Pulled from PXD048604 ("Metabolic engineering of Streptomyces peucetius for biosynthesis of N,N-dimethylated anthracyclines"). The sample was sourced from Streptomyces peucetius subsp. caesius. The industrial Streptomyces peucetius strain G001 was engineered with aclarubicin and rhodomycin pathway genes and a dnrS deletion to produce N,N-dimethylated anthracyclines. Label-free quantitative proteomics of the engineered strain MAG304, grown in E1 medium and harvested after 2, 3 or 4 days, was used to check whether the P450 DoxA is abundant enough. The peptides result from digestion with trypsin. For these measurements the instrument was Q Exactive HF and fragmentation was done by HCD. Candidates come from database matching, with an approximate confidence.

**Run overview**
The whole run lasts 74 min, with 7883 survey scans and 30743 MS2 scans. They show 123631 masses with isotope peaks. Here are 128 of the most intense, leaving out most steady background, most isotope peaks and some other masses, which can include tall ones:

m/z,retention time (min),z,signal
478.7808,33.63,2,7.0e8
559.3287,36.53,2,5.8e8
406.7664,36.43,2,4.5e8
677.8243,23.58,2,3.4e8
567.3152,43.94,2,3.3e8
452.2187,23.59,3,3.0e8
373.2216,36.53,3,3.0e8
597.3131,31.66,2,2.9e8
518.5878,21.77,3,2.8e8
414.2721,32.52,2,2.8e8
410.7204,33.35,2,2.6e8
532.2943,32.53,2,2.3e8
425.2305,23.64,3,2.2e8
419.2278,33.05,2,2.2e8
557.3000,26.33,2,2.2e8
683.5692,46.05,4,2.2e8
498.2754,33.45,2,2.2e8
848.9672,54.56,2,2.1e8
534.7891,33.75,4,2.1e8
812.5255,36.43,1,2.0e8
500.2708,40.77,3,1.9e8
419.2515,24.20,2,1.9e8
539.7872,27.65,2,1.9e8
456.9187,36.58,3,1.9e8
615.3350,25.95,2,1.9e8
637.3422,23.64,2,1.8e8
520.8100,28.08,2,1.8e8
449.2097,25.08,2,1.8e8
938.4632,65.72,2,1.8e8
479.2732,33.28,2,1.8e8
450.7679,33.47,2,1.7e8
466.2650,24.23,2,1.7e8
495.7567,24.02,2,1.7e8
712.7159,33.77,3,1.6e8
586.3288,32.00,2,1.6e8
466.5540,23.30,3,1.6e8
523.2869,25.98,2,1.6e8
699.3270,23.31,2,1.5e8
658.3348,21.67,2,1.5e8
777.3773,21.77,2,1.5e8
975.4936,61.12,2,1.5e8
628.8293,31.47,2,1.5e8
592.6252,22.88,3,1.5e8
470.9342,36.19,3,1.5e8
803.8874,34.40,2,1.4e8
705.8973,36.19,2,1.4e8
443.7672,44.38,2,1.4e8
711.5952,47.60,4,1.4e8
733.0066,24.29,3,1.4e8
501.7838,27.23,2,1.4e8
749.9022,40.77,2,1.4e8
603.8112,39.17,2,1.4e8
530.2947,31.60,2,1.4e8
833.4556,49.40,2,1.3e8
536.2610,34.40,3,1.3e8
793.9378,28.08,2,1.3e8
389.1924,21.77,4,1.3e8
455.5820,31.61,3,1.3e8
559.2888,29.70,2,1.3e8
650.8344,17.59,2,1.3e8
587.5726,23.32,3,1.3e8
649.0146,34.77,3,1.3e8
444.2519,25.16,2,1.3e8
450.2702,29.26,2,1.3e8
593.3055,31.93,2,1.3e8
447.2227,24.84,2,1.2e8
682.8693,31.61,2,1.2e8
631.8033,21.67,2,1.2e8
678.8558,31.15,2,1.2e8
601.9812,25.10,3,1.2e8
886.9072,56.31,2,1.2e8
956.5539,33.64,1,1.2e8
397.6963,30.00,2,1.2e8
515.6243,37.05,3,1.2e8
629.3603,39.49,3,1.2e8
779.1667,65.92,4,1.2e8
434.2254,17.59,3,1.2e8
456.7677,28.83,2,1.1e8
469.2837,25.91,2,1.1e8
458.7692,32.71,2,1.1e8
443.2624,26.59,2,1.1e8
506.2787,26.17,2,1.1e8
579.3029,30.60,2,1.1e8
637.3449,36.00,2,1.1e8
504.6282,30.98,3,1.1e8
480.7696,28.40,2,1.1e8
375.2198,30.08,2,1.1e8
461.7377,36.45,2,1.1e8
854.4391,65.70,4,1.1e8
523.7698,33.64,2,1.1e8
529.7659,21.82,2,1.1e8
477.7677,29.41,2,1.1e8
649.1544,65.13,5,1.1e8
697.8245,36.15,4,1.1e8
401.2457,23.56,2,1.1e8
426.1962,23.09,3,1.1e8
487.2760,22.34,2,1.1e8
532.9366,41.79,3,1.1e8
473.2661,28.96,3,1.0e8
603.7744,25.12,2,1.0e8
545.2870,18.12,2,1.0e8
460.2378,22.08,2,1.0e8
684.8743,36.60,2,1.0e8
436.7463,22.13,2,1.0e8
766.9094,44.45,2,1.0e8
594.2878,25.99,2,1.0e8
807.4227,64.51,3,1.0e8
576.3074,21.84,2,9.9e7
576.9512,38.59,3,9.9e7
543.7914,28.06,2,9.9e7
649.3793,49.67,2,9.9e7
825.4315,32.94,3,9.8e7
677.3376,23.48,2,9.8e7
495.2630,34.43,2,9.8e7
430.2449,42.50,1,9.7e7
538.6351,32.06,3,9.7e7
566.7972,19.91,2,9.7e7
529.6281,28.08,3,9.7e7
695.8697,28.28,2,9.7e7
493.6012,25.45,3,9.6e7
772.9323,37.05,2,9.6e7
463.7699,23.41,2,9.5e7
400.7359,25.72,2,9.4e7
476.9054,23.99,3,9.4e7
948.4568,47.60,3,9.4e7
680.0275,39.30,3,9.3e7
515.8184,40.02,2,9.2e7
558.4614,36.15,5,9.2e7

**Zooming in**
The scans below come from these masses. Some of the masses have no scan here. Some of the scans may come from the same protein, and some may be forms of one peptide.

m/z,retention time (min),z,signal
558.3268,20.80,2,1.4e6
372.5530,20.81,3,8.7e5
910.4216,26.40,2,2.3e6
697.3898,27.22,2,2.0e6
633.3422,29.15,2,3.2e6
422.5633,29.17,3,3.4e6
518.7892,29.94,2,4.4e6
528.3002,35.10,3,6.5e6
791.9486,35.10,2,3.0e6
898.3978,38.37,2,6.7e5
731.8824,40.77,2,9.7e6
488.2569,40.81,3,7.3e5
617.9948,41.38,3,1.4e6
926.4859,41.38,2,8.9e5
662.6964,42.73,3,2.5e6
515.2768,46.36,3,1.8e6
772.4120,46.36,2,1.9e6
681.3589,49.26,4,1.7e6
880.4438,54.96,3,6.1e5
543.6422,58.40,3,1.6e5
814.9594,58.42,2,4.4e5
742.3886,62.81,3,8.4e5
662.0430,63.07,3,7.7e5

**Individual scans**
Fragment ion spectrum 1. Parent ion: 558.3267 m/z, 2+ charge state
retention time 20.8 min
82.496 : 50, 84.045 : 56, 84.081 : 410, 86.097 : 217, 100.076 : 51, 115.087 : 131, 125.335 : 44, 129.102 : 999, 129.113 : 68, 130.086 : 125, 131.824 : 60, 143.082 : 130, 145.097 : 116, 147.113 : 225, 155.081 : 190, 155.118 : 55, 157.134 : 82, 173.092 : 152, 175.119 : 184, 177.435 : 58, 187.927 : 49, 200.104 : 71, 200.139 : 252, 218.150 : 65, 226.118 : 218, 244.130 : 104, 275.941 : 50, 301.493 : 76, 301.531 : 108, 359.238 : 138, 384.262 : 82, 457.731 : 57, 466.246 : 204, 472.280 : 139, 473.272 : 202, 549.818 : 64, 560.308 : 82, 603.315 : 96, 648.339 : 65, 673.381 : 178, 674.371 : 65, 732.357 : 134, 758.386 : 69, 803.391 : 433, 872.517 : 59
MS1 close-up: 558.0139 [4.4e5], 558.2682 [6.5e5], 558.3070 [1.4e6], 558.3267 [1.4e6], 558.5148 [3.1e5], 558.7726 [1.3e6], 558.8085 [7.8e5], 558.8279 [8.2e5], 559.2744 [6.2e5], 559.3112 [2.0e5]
Interpretation: ATAAKLEAAAAK 0.95
Marked peaks: 84.045 immonium E-H2O, 84.081 immonium K-NH3, 86.097 immonium L/I, 129.102 y1-H2O, 130.086 y1-NH3, 145.097 a2, 147.113 y1, 155.081 b2-H2O, 173.092 b2, 200.139 y2-H2O, 218.150 y2, 226.118 b3-H2O, 244.130 b3, 472.280 y10^2, 549.818 parent-NH3^2, 560.308 y6, 673.381 y7, 872.517 y9
Probably co-isolated: LAKAEEDIAR [z=2] - 175.119 y1, 359.238 y3, 384.262 b4, 732.357 y6, 803.391 y7

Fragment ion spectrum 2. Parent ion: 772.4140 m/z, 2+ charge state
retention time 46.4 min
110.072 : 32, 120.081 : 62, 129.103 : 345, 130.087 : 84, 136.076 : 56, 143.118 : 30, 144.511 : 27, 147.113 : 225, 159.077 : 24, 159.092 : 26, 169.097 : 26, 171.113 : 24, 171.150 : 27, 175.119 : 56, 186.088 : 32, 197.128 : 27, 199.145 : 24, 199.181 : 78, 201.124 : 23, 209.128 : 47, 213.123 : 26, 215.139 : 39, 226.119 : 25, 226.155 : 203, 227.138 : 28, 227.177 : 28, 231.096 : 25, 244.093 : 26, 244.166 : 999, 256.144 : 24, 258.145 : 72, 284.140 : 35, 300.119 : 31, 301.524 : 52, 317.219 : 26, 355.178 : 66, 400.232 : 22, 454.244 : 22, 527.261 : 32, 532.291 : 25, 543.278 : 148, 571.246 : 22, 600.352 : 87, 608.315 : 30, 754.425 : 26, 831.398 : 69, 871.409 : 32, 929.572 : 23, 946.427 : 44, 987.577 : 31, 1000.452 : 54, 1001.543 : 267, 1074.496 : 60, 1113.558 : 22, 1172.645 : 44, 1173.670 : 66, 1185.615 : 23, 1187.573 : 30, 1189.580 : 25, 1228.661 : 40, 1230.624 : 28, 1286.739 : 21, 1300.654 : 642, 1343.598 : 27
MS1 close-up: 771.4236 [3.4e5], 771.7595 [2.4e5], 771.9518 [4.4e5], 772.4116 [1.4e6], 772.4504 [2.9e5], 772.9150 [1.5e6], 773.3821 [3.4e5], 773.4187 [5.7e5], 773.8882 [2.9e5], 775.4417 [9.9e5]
Interpretation: LLQDFLRDPSDPK 0.99
Marked peaks: 120.081 immonium F, 129.103 y1-H2O, 130.087 y1-NH3, 147.113 y1, 199.181 a2, 226.155 y2-H2O, 227.138 y2-NH3, 227.177 b2, 244.093 int QD, 244.166 y2, 300.119 int DPS, 532.291 int DFLR, 543.278 y5, 1001.543 b8, 1189.580 y10, 1300.654 b11

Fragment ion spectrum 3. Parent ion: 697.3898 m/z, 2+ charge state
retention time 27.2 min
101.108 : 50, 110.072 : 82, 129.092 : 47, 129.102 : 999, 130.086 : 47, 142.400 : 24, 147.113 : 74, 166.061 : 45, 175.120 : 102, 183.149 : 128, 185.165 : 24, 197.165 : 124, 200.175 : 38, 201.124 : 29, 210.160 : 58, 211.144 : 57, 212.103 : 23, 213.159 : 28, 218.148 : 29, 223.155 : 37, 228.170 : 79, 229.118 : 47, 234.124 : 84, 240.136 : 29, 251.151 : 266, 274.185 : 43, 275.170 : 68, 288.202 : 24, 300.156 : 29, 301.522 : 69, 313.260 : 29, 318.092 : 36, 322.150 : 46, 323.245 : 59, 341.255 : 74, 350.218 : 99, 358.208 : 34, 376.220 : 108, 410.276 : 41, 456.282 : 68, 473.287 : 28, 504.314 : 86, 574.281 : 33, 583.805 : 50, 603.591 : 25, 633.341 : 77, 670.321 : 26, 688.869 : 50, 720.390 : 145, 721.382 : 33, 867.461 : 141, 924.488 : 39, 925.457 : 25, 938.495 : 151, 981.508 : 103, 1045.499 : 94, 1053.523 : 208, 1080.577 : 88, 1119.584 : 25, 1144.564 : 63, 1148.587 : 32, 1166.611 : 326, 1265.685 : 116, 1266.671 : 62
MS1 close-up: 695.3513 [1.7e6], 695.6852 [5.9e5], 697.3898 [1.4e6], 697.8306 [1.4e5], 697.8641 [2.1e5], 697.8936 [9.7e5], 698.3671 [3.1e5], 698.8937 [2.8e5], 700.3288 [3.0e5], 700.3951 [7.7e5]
Interpretation: KVLDAFSEKTGAK 0.99
Marked peaks: 101.108 a1, 129.102 y1-H2O, 130.086 y1-NH3, 147.113 y1, 185.165 int VL-CO, 200.175 a2, 201.124 y2-NH3, 210.160 b2-H2O, 211.144 b2-NH3, 213.159 int VL, 218.148 y2, 228.170 b2, 229.118 int LD, 275.170 y3, 300.156 int LDA, 313.260 a3, 323.245 b3-H2O, 341.255 b3, 358.208 y4-H2O, 376.220 y4, 456.282 b4, 504.314 y5, 583.805 y11^2, 633.341 y12^2, 688.869 parent-NH3^2, 720.390 y7, 867.461 y8, 938.495 y9, 1053.523 y10, 1148.587 y11-H2O, 1166.611 y11, 1265.685 y12

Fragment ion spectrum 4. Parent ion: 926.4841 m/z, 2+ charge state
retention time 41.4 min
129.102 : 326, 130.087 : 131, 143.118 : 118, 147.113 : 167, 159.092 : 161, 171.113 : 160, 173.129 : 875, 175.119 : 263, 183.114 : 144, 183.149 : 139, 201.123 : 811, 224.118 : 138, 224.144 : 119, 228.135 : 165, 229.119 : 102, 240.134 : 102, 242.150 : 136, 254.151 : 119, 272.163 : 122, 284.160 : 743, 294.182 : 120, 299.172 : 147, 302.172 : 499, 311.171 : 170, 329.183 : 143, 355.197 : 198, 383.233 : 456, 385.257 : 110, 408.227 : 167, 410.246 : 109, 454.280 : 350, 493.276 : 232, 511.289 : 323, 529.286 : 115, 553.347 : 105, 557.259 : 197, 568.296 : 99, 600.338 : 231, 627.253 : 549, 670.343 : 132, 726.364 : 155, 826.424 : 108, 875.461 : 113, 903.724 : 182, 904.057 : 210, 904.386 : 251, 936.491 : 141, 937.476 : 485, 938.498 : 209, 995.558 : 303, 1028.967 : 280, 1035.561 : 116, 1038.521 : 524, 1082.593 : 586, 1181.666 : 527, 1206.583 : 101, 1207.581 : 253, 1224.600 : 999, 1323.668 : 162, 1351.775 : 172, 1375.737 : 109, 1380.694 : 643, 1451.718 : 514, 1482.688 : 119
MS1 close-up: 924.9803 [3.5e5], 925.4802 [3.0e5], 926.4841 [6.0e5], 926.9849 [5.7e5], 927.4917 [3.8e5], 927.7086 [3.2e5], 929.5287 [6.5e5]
Interpretation: TVTVAGVWTGSEQKNFK 0.99
Marked peaks: 129.102 y1-H2O, 130.087 y1-NH3, 143.118 int VA-CO, 147.113 y1, 159.092 immonium W, 171.113 int VA, 173.129 a2, 183.114 b2-H2O, 201.123 b2, 228.135 int VAG, 284.160 b3-H2O, 294.182 y2, 302.172 b3, 329.183 int TVAG, 383.233 b4-H2O, 408.227 y3, 511.289 b6-H2O, 726.364 y13^2, 826.424 y15^2, 937.476 y8, 1038.521 y9, 1206.583 y10-H2O, 1207.581 y10-NH3, 1224.600 y10, 1323.668 y11, 1380.694 y12, 1451.718 y13

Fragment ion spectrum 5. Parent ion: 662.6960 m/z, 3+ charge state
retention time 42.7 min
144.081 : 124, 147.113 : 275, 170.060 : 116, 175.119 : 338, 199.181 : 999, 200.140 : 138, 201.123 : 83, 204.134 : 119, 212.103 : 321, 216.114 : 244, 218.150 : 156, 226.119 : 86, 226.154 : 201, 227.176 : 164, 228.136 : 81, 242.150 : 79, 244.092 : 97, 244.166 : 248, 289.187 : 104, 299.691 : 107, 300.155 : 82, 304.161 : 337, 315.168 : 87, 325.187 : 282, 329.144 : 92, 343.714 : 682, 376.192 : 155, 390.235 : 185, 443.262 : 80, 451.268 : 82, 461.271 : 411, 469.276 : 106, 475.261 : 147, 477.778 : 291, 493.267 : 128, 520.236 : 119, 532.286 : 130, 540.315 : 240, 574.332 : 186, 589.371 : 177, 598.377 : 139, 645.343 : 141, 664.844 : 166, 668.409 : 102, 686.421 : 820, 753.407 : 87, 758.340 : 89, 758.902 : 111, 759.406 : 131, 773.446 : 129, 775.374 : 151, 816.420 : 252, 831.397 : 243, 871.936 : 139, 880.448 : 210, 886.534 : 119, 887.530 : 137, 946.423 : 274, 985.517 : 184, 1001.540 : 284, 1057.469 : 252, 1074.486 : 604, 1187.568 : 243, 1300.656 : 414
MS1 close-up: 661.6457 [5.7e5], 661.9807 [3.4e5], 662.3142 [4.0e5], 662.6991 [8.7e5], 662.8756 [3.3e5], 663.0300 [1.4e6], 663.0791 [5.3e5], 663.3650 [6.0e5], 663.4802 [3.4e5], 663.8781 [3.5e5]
Against scan 2, this peptide measures about 442.25 Da heavier. Shared peaks include scan 2's b2, b8, b11 and y1. Moved by the same mass: scan 2's y2 to 686.421 (y7 here), y5 to 985.517 (y10 here).
Interpretation: LLQDFLRDPSDPKATAAK 0.99
Marked peaks: 147.113 y1, 199.181 a2, 200.140 y2-H2O, 201.123 y2-NH3, 218.150 y2, 226.154 int PK, 227.176 b2, 242.150 int LQ, 244.092 int QD, 289.187 y3, 315.168 int ATAA, 343.714 y7^2, 390.235 y4, 443.262 y5-H2O, 461.271 y5, 469.276 int PKATA, 493.267 y10^2, 532.286 int DFLR, 540.315 int PKATAA, 589.371 y6, 668.409 y7-H2O, 686.421 y7, 758.902 y14^2, 759.406 y14^2 13C, 816.420 y15^2, 871.936 y16-NH3^2, 880.448 y16^2, 985.517 y10, 1001.540 b8, 1300.656 b11

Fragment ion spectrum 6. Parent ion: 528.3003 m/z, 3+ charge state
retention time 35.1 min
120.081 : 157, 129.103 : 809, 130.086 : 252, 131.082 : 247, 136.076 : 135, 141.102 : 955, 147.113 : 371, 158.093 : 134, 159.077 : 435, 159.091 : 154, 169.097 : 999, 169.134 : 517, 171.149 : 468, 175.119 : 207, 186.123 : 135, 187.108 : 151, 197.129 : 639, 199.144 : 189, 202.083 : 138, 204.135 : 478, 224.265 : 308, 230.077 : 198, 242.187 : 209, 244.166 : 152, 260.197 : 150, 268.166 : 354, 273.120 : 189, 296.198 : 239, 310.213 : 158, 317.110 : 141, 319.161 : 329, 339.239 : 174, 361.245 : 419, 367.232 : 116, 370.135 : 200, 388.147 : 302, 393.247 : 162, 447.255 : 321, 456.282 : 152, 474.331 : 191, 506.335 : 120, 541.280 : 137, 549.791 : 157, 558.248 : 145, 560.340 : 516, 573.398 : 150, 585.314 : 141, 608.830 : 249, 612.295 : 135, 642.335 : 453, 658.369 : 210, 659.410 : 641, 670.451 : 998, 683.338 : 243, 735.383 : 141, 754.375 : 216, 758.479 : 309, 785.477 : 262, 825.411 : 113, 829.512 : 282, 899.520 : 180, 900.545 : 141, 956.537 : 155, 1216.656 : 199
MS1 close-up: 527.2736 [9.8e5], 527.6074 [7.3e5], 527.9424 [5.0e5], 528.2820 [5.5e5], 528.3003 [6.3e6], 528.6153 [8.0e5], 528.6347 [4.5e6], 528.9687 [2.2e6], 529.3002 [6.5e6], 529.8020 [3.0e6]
Interpretation: APVVSGGDAAVVLKDGK 0.99
Marked peaks: 129.103 y1-H2O, 130.086 y1-NH3, 141.102 a2, 147.113 y1, 169.097 b2, 169.134 int PV-CO, 171.149 int VV-CO, 186.123 y2-H2O, 187.108 y2-NH3, 197.129 int PV, 199.144 int VV, 202.083 int SGG, 204.135 y2, 230.077 int GGD, 242.187 int LK, 268.166 b3, 296.198 int PVV, 317.110 int SGGD, 319.161 y3, 339.239 a4, 367.232 b4, 447.255 y4, 456.282 int VLKD, 560.340 y5, 608.830 y13^2, 658.369 y14^2, 659.410 y6, 683.338 b8, 754.375 b9, 758.479 y7, 825.411 b10, 829.512 y8, 900.545 y9, 1216.656 y13

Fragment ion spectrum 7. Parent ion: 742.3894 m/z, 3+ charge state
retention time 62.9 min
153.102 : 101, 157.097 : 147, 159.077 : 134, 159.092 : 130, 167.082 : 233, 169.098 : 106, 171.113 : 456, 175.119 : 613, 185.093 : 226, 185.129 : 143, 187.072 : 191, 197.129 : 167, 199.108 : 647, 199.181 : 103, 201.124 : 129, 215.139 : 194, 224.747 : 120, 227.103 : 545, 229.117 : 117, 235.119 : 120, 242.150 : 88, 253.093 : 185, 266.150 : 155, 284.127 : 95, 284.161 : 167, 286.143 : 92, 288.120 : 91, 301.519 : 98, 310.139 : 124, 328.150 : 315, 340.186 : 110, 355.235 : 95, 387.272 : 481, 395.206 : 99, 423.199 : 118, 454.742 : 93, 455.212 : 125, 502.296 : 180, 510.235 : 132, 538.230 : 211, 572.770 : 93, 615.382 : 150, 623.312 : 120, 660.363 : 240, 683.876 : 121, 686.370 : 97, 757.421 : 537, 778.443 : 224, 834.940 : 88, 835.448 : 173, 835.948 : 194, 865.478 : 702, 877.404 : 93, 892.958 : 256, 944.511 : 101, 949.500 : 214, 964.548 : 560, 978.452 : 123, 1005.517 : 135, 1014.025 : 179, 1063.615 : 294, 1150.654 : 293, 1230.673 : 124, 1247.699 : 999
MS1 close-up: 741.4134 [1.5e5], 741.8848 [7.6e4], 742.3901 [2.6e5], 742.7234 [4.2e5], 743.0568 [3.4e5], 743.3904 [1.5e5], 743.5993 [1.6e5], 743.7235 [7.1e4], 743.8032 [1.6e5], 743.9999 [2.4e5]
Interpretation: TPEIDGIDHPSVVSYLDVLR 0.99
Marked peaks: 157.097 int PS-CO, 167.082 int PS-H2O, 171.113 a2, 175.119 y1, 185.093 int PS, 199.108 b2, 201.124 int ID-CO, 227.103 int PE, 229.117 int ID, 235.119 int HP, 253.093 int DH, 266.150 int PSV-H2O, 284.161 int PSV, 310.139 b3-H2O, 328.150 b3, 340.186 int PEI, 387.272 y3, 423.199 int GIDH, 455.212 int PEID, 502.296 y4, 572.770 b11-H2O^2, 615.382 y5, 683.876 y12-H2O^2, 778.443 y6, 835.448 y15^2, 835.948 y15^2 13C, 865.478 y7, 892.958 y16^2, 949.500 y17^2, 964.548 y8, 978.452 b9, 1005.517 y18-NH3^2, 1014.025 y18^2, 1063.615 y9, 1150.654 y10, 1230.673 y11-NH3, 1247.699 y11

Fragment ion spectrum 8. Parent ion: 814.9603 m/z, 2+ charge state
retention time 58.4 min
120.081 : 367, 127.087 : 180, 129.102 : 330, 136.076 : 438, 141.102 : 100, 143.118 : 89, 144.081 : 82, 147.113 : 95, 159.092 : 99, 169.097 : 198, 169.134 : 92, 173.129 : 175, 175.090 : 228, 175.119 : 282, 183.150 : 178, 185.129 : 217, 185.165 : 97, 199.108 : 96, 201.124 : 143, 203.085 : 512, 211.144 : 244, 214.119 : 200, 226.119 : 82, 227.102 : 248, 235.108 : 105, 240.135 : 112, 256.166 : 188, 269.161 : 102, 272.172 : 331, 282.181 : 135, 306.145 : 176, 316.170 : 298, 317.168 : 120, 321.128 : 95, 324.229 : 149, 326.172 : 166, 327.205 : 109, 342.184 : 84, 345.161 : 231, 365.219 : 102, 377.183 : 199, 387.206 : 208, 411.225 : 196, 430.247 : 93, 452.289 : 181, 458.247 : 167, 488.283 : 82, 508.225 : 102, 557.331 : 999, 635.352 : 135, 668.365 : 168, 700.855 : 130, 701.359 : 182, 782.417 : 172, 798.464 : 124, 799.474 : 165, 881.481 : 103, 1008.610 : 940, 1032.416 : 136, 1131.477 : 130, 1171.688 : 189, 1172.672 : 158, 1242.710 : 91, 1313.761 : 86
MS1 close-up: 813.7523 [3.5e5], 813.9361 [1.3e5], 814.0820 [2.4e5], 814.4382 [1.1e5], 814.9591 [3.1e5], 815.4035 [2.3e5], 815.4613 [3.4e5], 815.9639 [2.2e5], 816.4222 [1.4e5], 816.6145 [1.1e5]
Interpretation: AMIAAYPILQPALEK 0.99
Marked peaks: 129.102 y1-H2O, 136.076 immonium Y, 147.113 y1, 175.090 a2, 203.085 b2, 256.166 int IAA, 282.181 int PAL, 306.145 int AAY, 316.170 b3, 324.229 int PIL, 387.206 b4, 411.225 int PALE, 430.247 a5, 452.289 int PILQ, 458.247 b5, 557.331 y5, 668.365 y6-NH3, 798.464 y7, 1008.610 y9, 1171.688 y10, 1242.710 y11, 1313.761 y12

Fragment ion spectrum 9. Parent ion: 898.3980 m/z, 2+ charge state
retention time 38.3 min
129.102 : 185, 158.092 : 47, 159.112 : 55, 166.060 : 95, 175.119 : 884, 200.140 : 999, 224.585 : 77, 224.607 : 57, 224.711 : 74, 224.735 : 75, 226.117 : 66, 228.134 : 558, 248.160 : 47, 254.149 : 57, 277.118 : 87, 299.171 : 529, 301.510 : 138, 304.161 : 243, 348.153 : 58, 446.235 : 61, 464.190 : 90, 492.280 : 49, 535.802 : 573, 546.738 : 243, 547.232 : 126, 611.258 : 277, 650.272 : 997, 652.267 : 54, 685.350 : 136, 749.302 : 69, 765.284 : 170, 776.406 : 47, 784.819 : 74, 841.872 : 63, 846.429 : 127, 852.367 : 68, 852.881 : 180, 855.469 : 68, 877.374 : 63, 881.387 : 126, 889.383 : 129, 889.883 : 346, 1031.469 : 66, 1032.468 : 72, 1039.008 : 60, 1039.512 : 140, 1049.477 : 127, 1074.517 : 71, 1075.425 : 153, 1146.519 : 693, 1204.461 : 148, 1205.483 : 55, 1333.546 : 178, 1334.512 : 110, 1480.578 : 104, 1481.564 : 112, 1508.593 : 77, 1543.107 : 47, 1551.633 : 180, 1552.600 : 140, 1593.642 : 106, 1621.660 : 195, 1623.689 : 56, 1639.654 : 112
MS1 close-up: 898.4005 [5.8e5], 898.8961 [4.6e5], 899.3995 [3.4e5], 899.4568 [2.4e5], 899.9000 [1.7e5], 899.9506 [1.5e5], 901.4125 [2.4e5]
Interpretation: [Carbamidomethyl]-GLAFEEGNRDWC[Carbamidomethyl]ER 0.75
Marked peaks: 158.092 y1-NH3, 175.119 y1, 200.140 a2, 228.134 b2, 277.118 int FE, 299.171 b3, 304.161 y2, 348.153 int AFE, 446.235 b4, 464.190 y3, 546.738 y8^2, 611.258 y9^2, 650.272 y4, 749.302 y11^2, 765.284 y5, 784.819 y12^2, 889.383 parent-H2O^2, 889.883 parent-NH3^2, 1075.425 y8-NH3, 1146.519 b10, 1204.461 y9-NH3, 1333.546 y10-NH3, 1480.578 y11-NH3, 1551.633 y12-NH3, 1621.660 b13

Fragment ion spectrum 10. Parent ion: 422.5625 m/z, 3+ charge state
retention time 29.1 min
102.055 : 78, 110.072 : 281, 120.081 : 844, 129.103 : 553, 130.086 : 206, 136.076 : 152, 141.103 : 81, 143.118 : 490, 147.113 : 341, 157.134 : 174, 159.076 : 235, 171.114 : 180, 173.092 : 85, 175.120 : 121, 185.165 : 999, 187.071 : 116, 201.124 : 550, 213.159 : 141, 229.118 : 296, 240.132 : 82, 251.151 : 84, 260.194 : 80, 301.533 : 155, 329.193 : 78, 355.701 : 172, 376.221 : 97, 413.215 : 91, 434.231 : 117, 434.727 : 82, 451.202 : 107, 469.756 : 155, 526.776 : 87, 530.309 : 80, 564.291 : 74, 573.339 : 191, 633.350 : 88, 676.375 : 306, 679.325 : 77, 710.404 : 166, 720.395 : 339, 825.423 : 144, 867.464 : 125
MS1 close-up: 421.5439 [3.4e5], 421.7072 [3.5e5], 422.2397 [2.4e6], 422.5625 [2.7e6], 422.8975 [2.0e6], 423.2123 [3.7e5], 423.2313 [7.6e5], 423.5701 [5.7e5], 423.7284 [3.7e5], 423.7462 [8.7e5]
Against scan 3, this peptide measures about 128.10 Da lighter. The peaks in common include scan 3's y1, y4, y7 and y8. Moved by the same mass: that scan's b3 to 213.159 (b2 here).
Interpretation: VLDAFSEKTGAK 0.99
Marked peaks: 102.055 immonium E, 120.081 immonium F, 129.103 y1-H2O, 130.086 y1-NH3, 147.113 y1, 159.076 int TG, 185.165 a2, 187.071 int DA, 201.124 y2-NH3, 213.159 b2, 229.118 int LD, 376.221 y4, 434.231 y8^2, 469.756 y9^2, 633.350 y6, 720.395 y7, 867.464 y8

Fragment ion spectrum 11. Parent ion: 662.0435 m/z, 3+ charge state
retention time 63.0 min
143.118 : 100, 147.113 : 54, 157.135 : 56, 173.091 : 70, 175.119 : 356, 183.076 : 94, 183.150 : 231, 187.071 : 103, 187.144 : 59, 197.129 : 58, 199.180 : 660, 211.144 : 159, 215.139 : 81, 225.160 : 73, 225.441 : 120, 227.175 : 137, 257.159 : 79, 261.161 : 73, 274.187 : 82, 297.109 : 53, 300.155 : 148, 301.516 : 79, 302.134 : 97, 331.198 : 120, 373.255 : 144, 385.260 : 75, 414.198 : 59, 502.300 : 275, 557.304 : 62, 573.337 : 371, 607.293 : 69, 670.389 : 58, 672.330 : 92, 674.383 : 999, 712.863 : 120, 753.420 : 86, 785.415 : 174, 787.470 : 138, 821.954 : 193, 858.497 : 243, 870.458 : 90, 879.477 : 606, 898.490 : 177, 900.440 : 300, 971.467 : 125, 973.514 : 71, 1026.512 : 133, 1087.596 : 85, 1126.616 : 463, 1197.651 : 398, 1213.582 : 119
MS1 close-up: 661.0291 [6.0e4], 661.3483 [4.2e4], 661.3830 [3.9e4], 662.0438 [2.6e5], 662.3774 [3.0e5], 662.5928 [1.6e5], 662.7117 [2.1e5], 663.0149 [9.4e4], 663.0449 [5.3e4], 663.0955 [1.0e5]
Interpretation: LIDTARLDLDAITAEVVR 0.99
Marked peaks: 173.091 int TA, 175.119 y1, 187.071 int DA, 187.144 int IT-CO, 197.129 int IT-H2O, 199.180 a2, 215.139 int IT, 227.175 b2, 257.159 y2-NH3, 274.187 y2, 300.155 int LDA, 302.134 int TAE, 373.255 y3, 502.300 y4, 573.337 y5, 670.389 b6, 674.383 y6, 787.470 y7, 821.954 y15^2, 858.497 y8, 870.458 y16-H2O^2, 879.477 y16^2, 898.490 b8, 973.514 y9, 1126.616 b10, 1197.651 b11

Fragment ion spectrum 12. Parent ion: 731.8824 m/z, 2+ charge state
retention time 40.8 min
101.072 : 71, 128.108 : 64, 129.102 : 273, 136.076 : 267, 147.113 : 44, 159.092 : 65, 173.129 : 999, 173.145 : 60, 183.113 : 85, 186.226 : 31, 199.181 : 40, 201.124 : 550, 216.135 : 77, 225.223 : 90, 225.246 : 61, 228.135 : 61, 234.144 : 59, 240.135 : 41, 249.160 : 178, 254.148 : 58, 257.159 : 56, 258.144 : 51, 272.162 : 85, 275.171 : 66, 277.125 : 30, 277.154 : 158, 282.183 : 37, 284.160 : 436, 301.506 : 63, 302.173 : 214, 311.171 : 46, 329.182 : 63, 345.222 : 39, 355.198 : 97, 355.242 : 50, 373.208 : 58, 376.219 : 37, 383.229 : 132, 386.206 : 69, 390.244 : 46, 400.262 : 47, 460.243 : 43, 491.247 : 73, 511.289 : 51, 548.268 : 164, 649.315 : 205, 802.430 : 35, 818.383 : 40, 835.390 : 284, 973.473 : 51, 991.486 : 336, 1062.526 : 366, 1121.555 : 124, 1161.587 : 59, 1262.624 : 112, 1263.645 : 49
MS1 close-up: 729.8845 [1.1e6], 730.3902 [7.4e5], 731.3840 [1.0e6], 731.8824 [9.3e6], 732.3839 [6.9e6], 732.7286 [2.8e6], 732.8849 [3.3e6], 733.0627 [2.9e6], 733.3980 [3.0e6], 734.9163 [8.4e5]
Against scan 4, this peptide measures about 389.20 Da lighter. Recurring here: scan 4's b2, b3 and y1. Shifted by that mass: scan 4's y8 to 548.268 (y5 here), y9 to 649.315 (y6 here), y10 to 835.390 (y7 here), y12 to 991.486 (y9 here), y13 to 1062.526 (y10 here).
Interpretation: TVTVAGVWTGSEQK 0.99
Marked peaks: 101.072 immonium Q, 129.102 y1-H2O, 147.113 y1, 159.092 immonium W, 173.129 a2, 183.113 b2-H2O, 201.124 b2, 228.135 int VAG, 254.148 int TVA-H2O, 257.159 y2-H2O, 258.144 y2-NH3, 272.162 int TVA, 275.171 y2, 284.160 b3-H2O, 302.173 b3, 329.182 int TVAG, 383.229 b4-H2O, 386.206 y3-H2O, 491.247 y4, 511.289 b6-H2O, 548.268 y5, 649.315 y6, 835.390 y7, 973.473 y9-H2O, 991.486 y9, 1062.526 y10, 1161.587 y11, 1262.624 y12

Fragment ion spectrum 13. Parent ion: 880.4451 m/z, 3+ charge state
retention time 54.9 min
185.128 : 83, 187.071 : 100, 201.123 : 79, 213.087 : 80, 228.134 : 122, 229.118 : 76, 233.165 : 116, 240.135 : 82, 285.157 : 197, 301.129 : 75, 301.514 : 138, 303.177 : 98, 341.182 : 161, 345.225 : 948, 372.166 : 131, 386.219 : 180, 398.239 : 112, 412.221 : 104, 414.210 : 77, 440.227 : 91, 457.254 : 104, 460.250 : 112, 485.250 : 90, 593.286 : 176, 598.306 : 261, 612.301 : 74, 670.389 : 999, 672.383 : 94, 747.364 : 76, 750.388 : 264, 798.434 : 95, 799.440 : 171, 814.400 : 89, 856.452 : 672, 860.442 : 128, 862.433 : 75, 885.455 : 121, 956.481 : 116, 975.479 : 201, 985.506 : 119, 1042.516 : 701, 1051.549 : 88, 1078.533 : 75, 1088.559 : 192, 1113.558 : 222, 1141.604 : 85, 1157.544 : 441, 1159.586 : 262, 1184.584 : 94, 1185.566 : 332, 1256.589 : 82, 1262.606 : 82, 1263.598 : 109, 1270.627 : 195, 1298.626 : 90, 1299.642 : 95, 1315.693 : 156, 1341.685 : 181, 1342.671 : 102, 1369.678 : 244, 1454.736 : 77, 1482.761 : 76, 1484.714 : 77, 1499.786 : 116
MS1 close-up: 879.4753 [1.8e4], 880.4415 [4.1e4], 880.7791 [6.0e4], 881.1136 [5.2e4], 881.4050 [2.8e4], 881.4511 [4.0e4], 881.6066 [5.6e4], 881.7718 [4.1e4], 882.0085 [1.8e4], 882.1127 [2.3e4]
Interpretation: LGGWAASARGEELALDGEGEPLDGLR 0.99
Marked peaks: 185.128 int LA, 187.071 int GE, 201.123 int LD-CO, 228.134 b3, 229.118 int LD, 301.129 int GGW, 345.225 y3, 372.166 int GGWA, 386.219 a4, 414.210 b4, 457.254 a5, 460.250 y4, 485.250 b5, 593.286 b12^2, 670.389 y6, 799.440 y7, 856.452 y8, 985.506 y9, 1042.516 y10, 1113.558 y22^2, 1157.544 y11, 1185.566 b12, 1263.598 y25^2, 1270.627 y12, 1341.685 y13, 1369.678 b14, 1454.736 y14, 1482.761 b15

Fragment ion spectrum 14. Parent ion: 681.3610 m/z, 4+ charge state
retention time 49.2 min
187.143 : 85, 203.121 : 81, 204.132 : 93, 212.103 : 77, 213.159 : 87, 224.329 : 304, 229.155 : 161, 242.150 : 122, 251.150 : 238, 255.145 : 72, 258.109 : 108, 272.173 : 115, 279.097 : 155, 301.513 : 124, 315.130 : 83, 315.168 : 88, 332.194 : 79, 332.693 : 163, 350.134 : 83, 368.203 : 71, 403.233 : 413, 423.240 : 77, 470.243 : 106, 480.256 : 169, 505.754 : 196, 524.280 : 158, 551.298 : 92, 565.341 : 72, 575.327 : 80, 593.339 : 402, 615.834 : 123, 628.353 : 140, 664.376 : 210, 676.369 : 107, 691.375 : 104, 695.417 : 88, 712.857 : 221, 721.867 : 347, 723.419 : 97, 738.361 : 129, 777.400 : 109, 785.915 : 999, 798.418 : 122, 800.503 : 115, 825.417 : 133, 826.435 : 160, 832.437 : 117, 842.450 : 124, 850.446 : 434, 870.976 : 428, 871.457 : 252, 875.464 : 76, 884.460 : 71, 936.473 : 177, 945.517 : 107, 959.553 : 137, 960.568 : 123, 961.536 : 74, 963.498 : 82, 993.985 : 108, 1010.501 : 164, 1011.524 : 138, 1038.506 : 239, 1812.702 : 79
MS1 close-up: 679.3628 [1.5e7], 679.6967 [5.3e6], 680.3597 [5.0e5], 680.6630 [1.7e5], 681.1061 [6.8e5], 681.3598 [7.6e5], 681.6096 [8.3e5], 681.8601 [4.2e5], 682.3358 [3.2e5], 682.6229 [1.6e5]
Interpretation: HLTAGLAADMGLPDESRADLLGRVDK isolated at M+1 0.90
Marked peaks: 242.150 int AGL, 251.150 b2, 258.109 int AAD, 332.693 b7^2, 423.240 b4, 480.256 b5, 524.280 y14^3, 575.327 b6-H2O, 593.339 b6, 664.376 b7, 777.400 y14-NH3^2, 785.915 y14^2, 800.503 y7, 832.437 b9-H2O, 842.450 y15^2, 850.446 b9, 870.976 y16^2, 936.473 y17^2, 993.985 y18^2, 1038.506 b11

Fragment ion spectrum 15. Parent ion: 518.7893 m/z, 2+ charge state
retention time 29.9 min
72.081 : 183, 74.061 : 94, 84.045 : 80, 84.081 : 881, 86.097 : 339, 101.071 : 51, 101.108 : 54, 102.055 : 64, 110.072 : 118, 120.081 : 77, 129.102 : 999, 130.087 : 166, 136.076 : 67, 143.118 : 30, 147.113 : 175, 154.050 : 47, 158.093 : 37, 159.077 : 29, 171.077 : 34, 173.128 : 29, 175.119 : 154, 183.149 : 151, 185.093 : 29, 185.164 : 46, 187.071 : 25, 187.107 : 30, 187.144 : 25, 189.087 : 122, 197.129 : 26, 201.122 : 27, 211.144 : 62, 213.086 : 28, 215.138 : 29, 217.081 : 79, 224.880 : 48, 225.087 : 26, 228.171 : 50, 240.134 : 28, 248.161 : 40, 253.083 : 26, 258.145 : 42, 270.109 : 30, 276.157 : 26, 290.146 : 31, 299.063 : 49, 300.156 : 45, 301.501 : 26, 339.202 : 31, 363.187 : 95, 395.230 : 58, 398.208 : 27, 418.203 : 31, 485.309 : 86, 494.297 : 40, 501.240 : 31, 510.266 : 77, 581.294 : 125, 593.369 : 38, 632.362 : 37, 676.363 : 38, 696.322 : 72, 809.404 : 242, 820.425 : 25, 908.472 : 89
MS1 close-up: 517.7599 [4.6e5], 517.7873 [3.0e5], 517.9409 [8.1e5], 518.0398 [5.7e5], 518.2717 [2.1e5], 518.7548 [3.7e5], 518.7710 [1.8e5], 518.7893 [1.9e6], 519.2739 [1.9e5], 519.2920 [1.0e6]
Relative to scan 3, this peptide measures about 357.20 Da lighter. Shared peaks include that scan's b2 and y1. Shifted by that mass: scan 3's y7 to 363.187 (y3 here), y9 to 581.294 (y5 here), y10 to 696.322 (y6 here), y11 to 809.404 (y7 here), y12 to 908.472 (y8 here).
Interpretation: KVLDAFSEK 0.99
Marked peaks: 72.081 immonium V, 84.045 immonium E-H2O, 84.081 immonium K-NH3, 86.097 immonium L/I, 101.108 a1, 102.055 immonium E, 120.081 immonium F, 129.102 y1-H2O, 130.087 y1-NH3, 147.113 y1, 211.144 b2-NH3, 228.171 b2, 258.145 y2-H2O, 276.157 y2, 300.156 int LDA, 363.187 y3, 581.294 y5, 696.322 y6, 809.404 y7, 908.472 y8

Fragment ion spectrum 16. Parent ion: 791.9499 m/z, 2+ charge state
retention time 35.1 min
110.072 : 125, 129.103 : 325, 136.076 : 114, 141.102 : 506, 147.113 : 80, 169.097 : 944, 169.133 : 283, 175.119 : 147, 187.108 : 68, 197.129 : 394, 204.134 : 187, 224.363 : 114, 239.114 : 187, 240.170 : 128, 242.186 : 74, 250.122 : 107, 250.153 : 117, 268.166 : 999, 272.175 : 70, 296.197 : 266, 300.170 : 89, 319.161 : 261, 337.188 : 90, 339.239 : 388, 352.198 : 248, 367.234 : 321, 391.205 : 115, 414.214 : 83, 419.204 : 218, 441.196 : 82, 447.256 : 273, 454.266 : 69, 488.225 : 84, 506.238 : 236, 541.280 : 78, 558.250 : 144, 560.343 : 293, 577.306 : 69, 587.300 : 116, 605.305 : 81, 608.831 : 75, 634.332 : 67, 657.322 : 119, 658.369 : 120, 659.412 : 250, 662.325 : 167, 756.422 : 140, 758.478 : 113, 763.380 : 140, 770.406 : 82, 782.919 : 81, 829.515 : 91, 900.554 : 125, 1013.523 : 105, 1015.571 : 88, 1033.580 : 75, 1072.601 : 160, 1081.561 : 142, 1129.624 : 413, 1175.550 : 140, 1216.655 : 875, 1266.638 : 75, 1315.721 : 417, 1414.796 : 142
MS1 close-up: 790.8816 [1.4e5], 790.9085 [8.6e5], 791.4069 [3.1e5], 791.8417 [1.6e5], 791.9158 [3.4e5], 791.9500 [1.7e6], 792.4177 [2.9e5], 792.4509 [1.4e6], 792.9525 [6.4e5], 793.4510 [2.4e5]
Same neutral mass as scan 6, at another charge and at about the same time. Recurring here: that scan's y5, y6, y7, y8, y9, y13, y13^2 and y14^2.
Interpretation: APVVSGGDAAVVLKDGK 0.99
Marked peaks: 129.103 y1-H2O, 141.102 a2, 147.113 y1, 169.097 b2, 169.133 int PV-CO, 187.108 y2-NH3, 197.129 int PV, 204.134 y2, 240.170 a3, 242.186 int LK, 250.153 b3-H2O, 268.166 b3, 296.197 int PVV, 319.161 y3, 339.239 a4, 367.234 b4, 447.256 y4, 454.266 b5, 560.343 y5, 608.831 y13^2, 658.369 y14^2, 659.412 y6, 756.422 y16^2, 758.478 y7, 829.515 y8, 900.554 y9, 1015.571 y10, 1072.601 y11, 1129.624 y12, 1216.655 y13, 1315.721 y14, 1414.796 y15

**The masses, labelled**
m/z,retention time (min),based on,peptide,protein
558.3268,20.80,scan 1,ATAAKLEAAAAK,ABC transporter substrate-binding protein (A0ABY6IDS2)
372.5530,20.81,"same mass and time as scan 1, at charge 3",ATAAKLEAAAAK,ABC transporter substrate-binding protein (A0ABY6IDS2)
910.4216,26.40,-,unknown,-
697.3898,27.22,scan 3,KVLDAFSEKTGAK,ABC transporter substrate-binding protein (A0ABY6IDS2)
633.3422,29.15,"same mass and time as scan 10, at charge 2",VLDAFSEKTGAK,ABC transporter substrate-binding protein (A0ABY6IDS2)
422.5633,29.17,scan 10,VLDAFSEKTGAK,ABC transporter substrate-binding protein (A0ABY6IDS2)
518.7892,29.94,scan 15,KVLDAFSEK,ABC transporter substrate-binding protein (A0ABY6IDS2)
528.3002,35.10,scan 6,APVVSGGDAAVVLKDGK,ABC transporter substrate-binding protein (A0ABY6IDS2)
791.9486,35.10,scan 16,APVVSGGDAAVVLKDGK,ABC transporter substrate-binding protein (A0ABY6IDS2)
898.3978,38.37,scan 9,[Carbamidomethyl]-GLAFEEGNRDWC[Carbamidomethyl]ER (uncertain),-
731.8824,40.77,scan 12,TVTVAGVWTGSEQK,ABC transporter substrate-binding protein (A0ABY6IDS2)
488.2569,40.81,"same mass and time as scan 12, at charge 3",TVTVAGVWTGSEQK,ABC transporter substrate-binding protein (A0ABY6IDS2)
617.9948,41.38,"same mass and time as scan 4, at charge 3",TVTVAGVWTGSEQKNFK,ABC transporter substrate-binding protein (A0ABY6IDS2)
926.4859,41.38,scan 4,TVTVAGVWTGSEQKNFK,ABC transporter substrate-binding protein (A0ABY6IDS2)
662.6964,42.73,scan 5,LLQDFLRDPSDPKATAAK,ABC transporter substrate-binding protein (A0ABY6IDS2)
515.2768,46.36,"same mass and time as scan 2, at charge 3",LLQDFLRDPSDPK,ABC transporter substrate-binding protein (A0ABY6IDS2)
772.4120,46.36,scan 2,LLQDFLRDPSDPK,ABC transporter substrate-binding protein (A0ABY6IDS2)
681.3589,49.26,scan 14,HLTAGLAADMGLPDESRADLLGRVDK isolated at M+1,-
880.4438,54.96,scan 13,LGGWAASARGEELALDGEGEPLDGLR,-
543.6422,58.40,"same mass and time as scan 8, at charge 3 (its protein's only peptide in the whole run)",AMIAAYPILQPALEK,Glycosyltransferase family 4 protein (A0ABY6I298) (rests on one peptide)
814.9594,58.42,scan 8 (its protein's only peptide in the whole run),AMIAAYPILQPALEK,Glycosyltransferase family 4 protein (A0ABY6I298) (rests on one peptide)
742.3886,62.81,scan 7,TPEIDGIDHPSVVSYLDVLR,-
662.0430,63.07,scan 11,LIDTARLDLDAITAEVVR,-

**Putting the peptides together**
- Scans 1, 2, 3, 4, 5, 6, 10, 12, 15 and 16: 9 peptides of ABC transporter substrate-binding protein (OGH68_29310, A0ABY6IDS2). These scans cover residues 45-74, 319-335 and 416-440 of its 444 residues.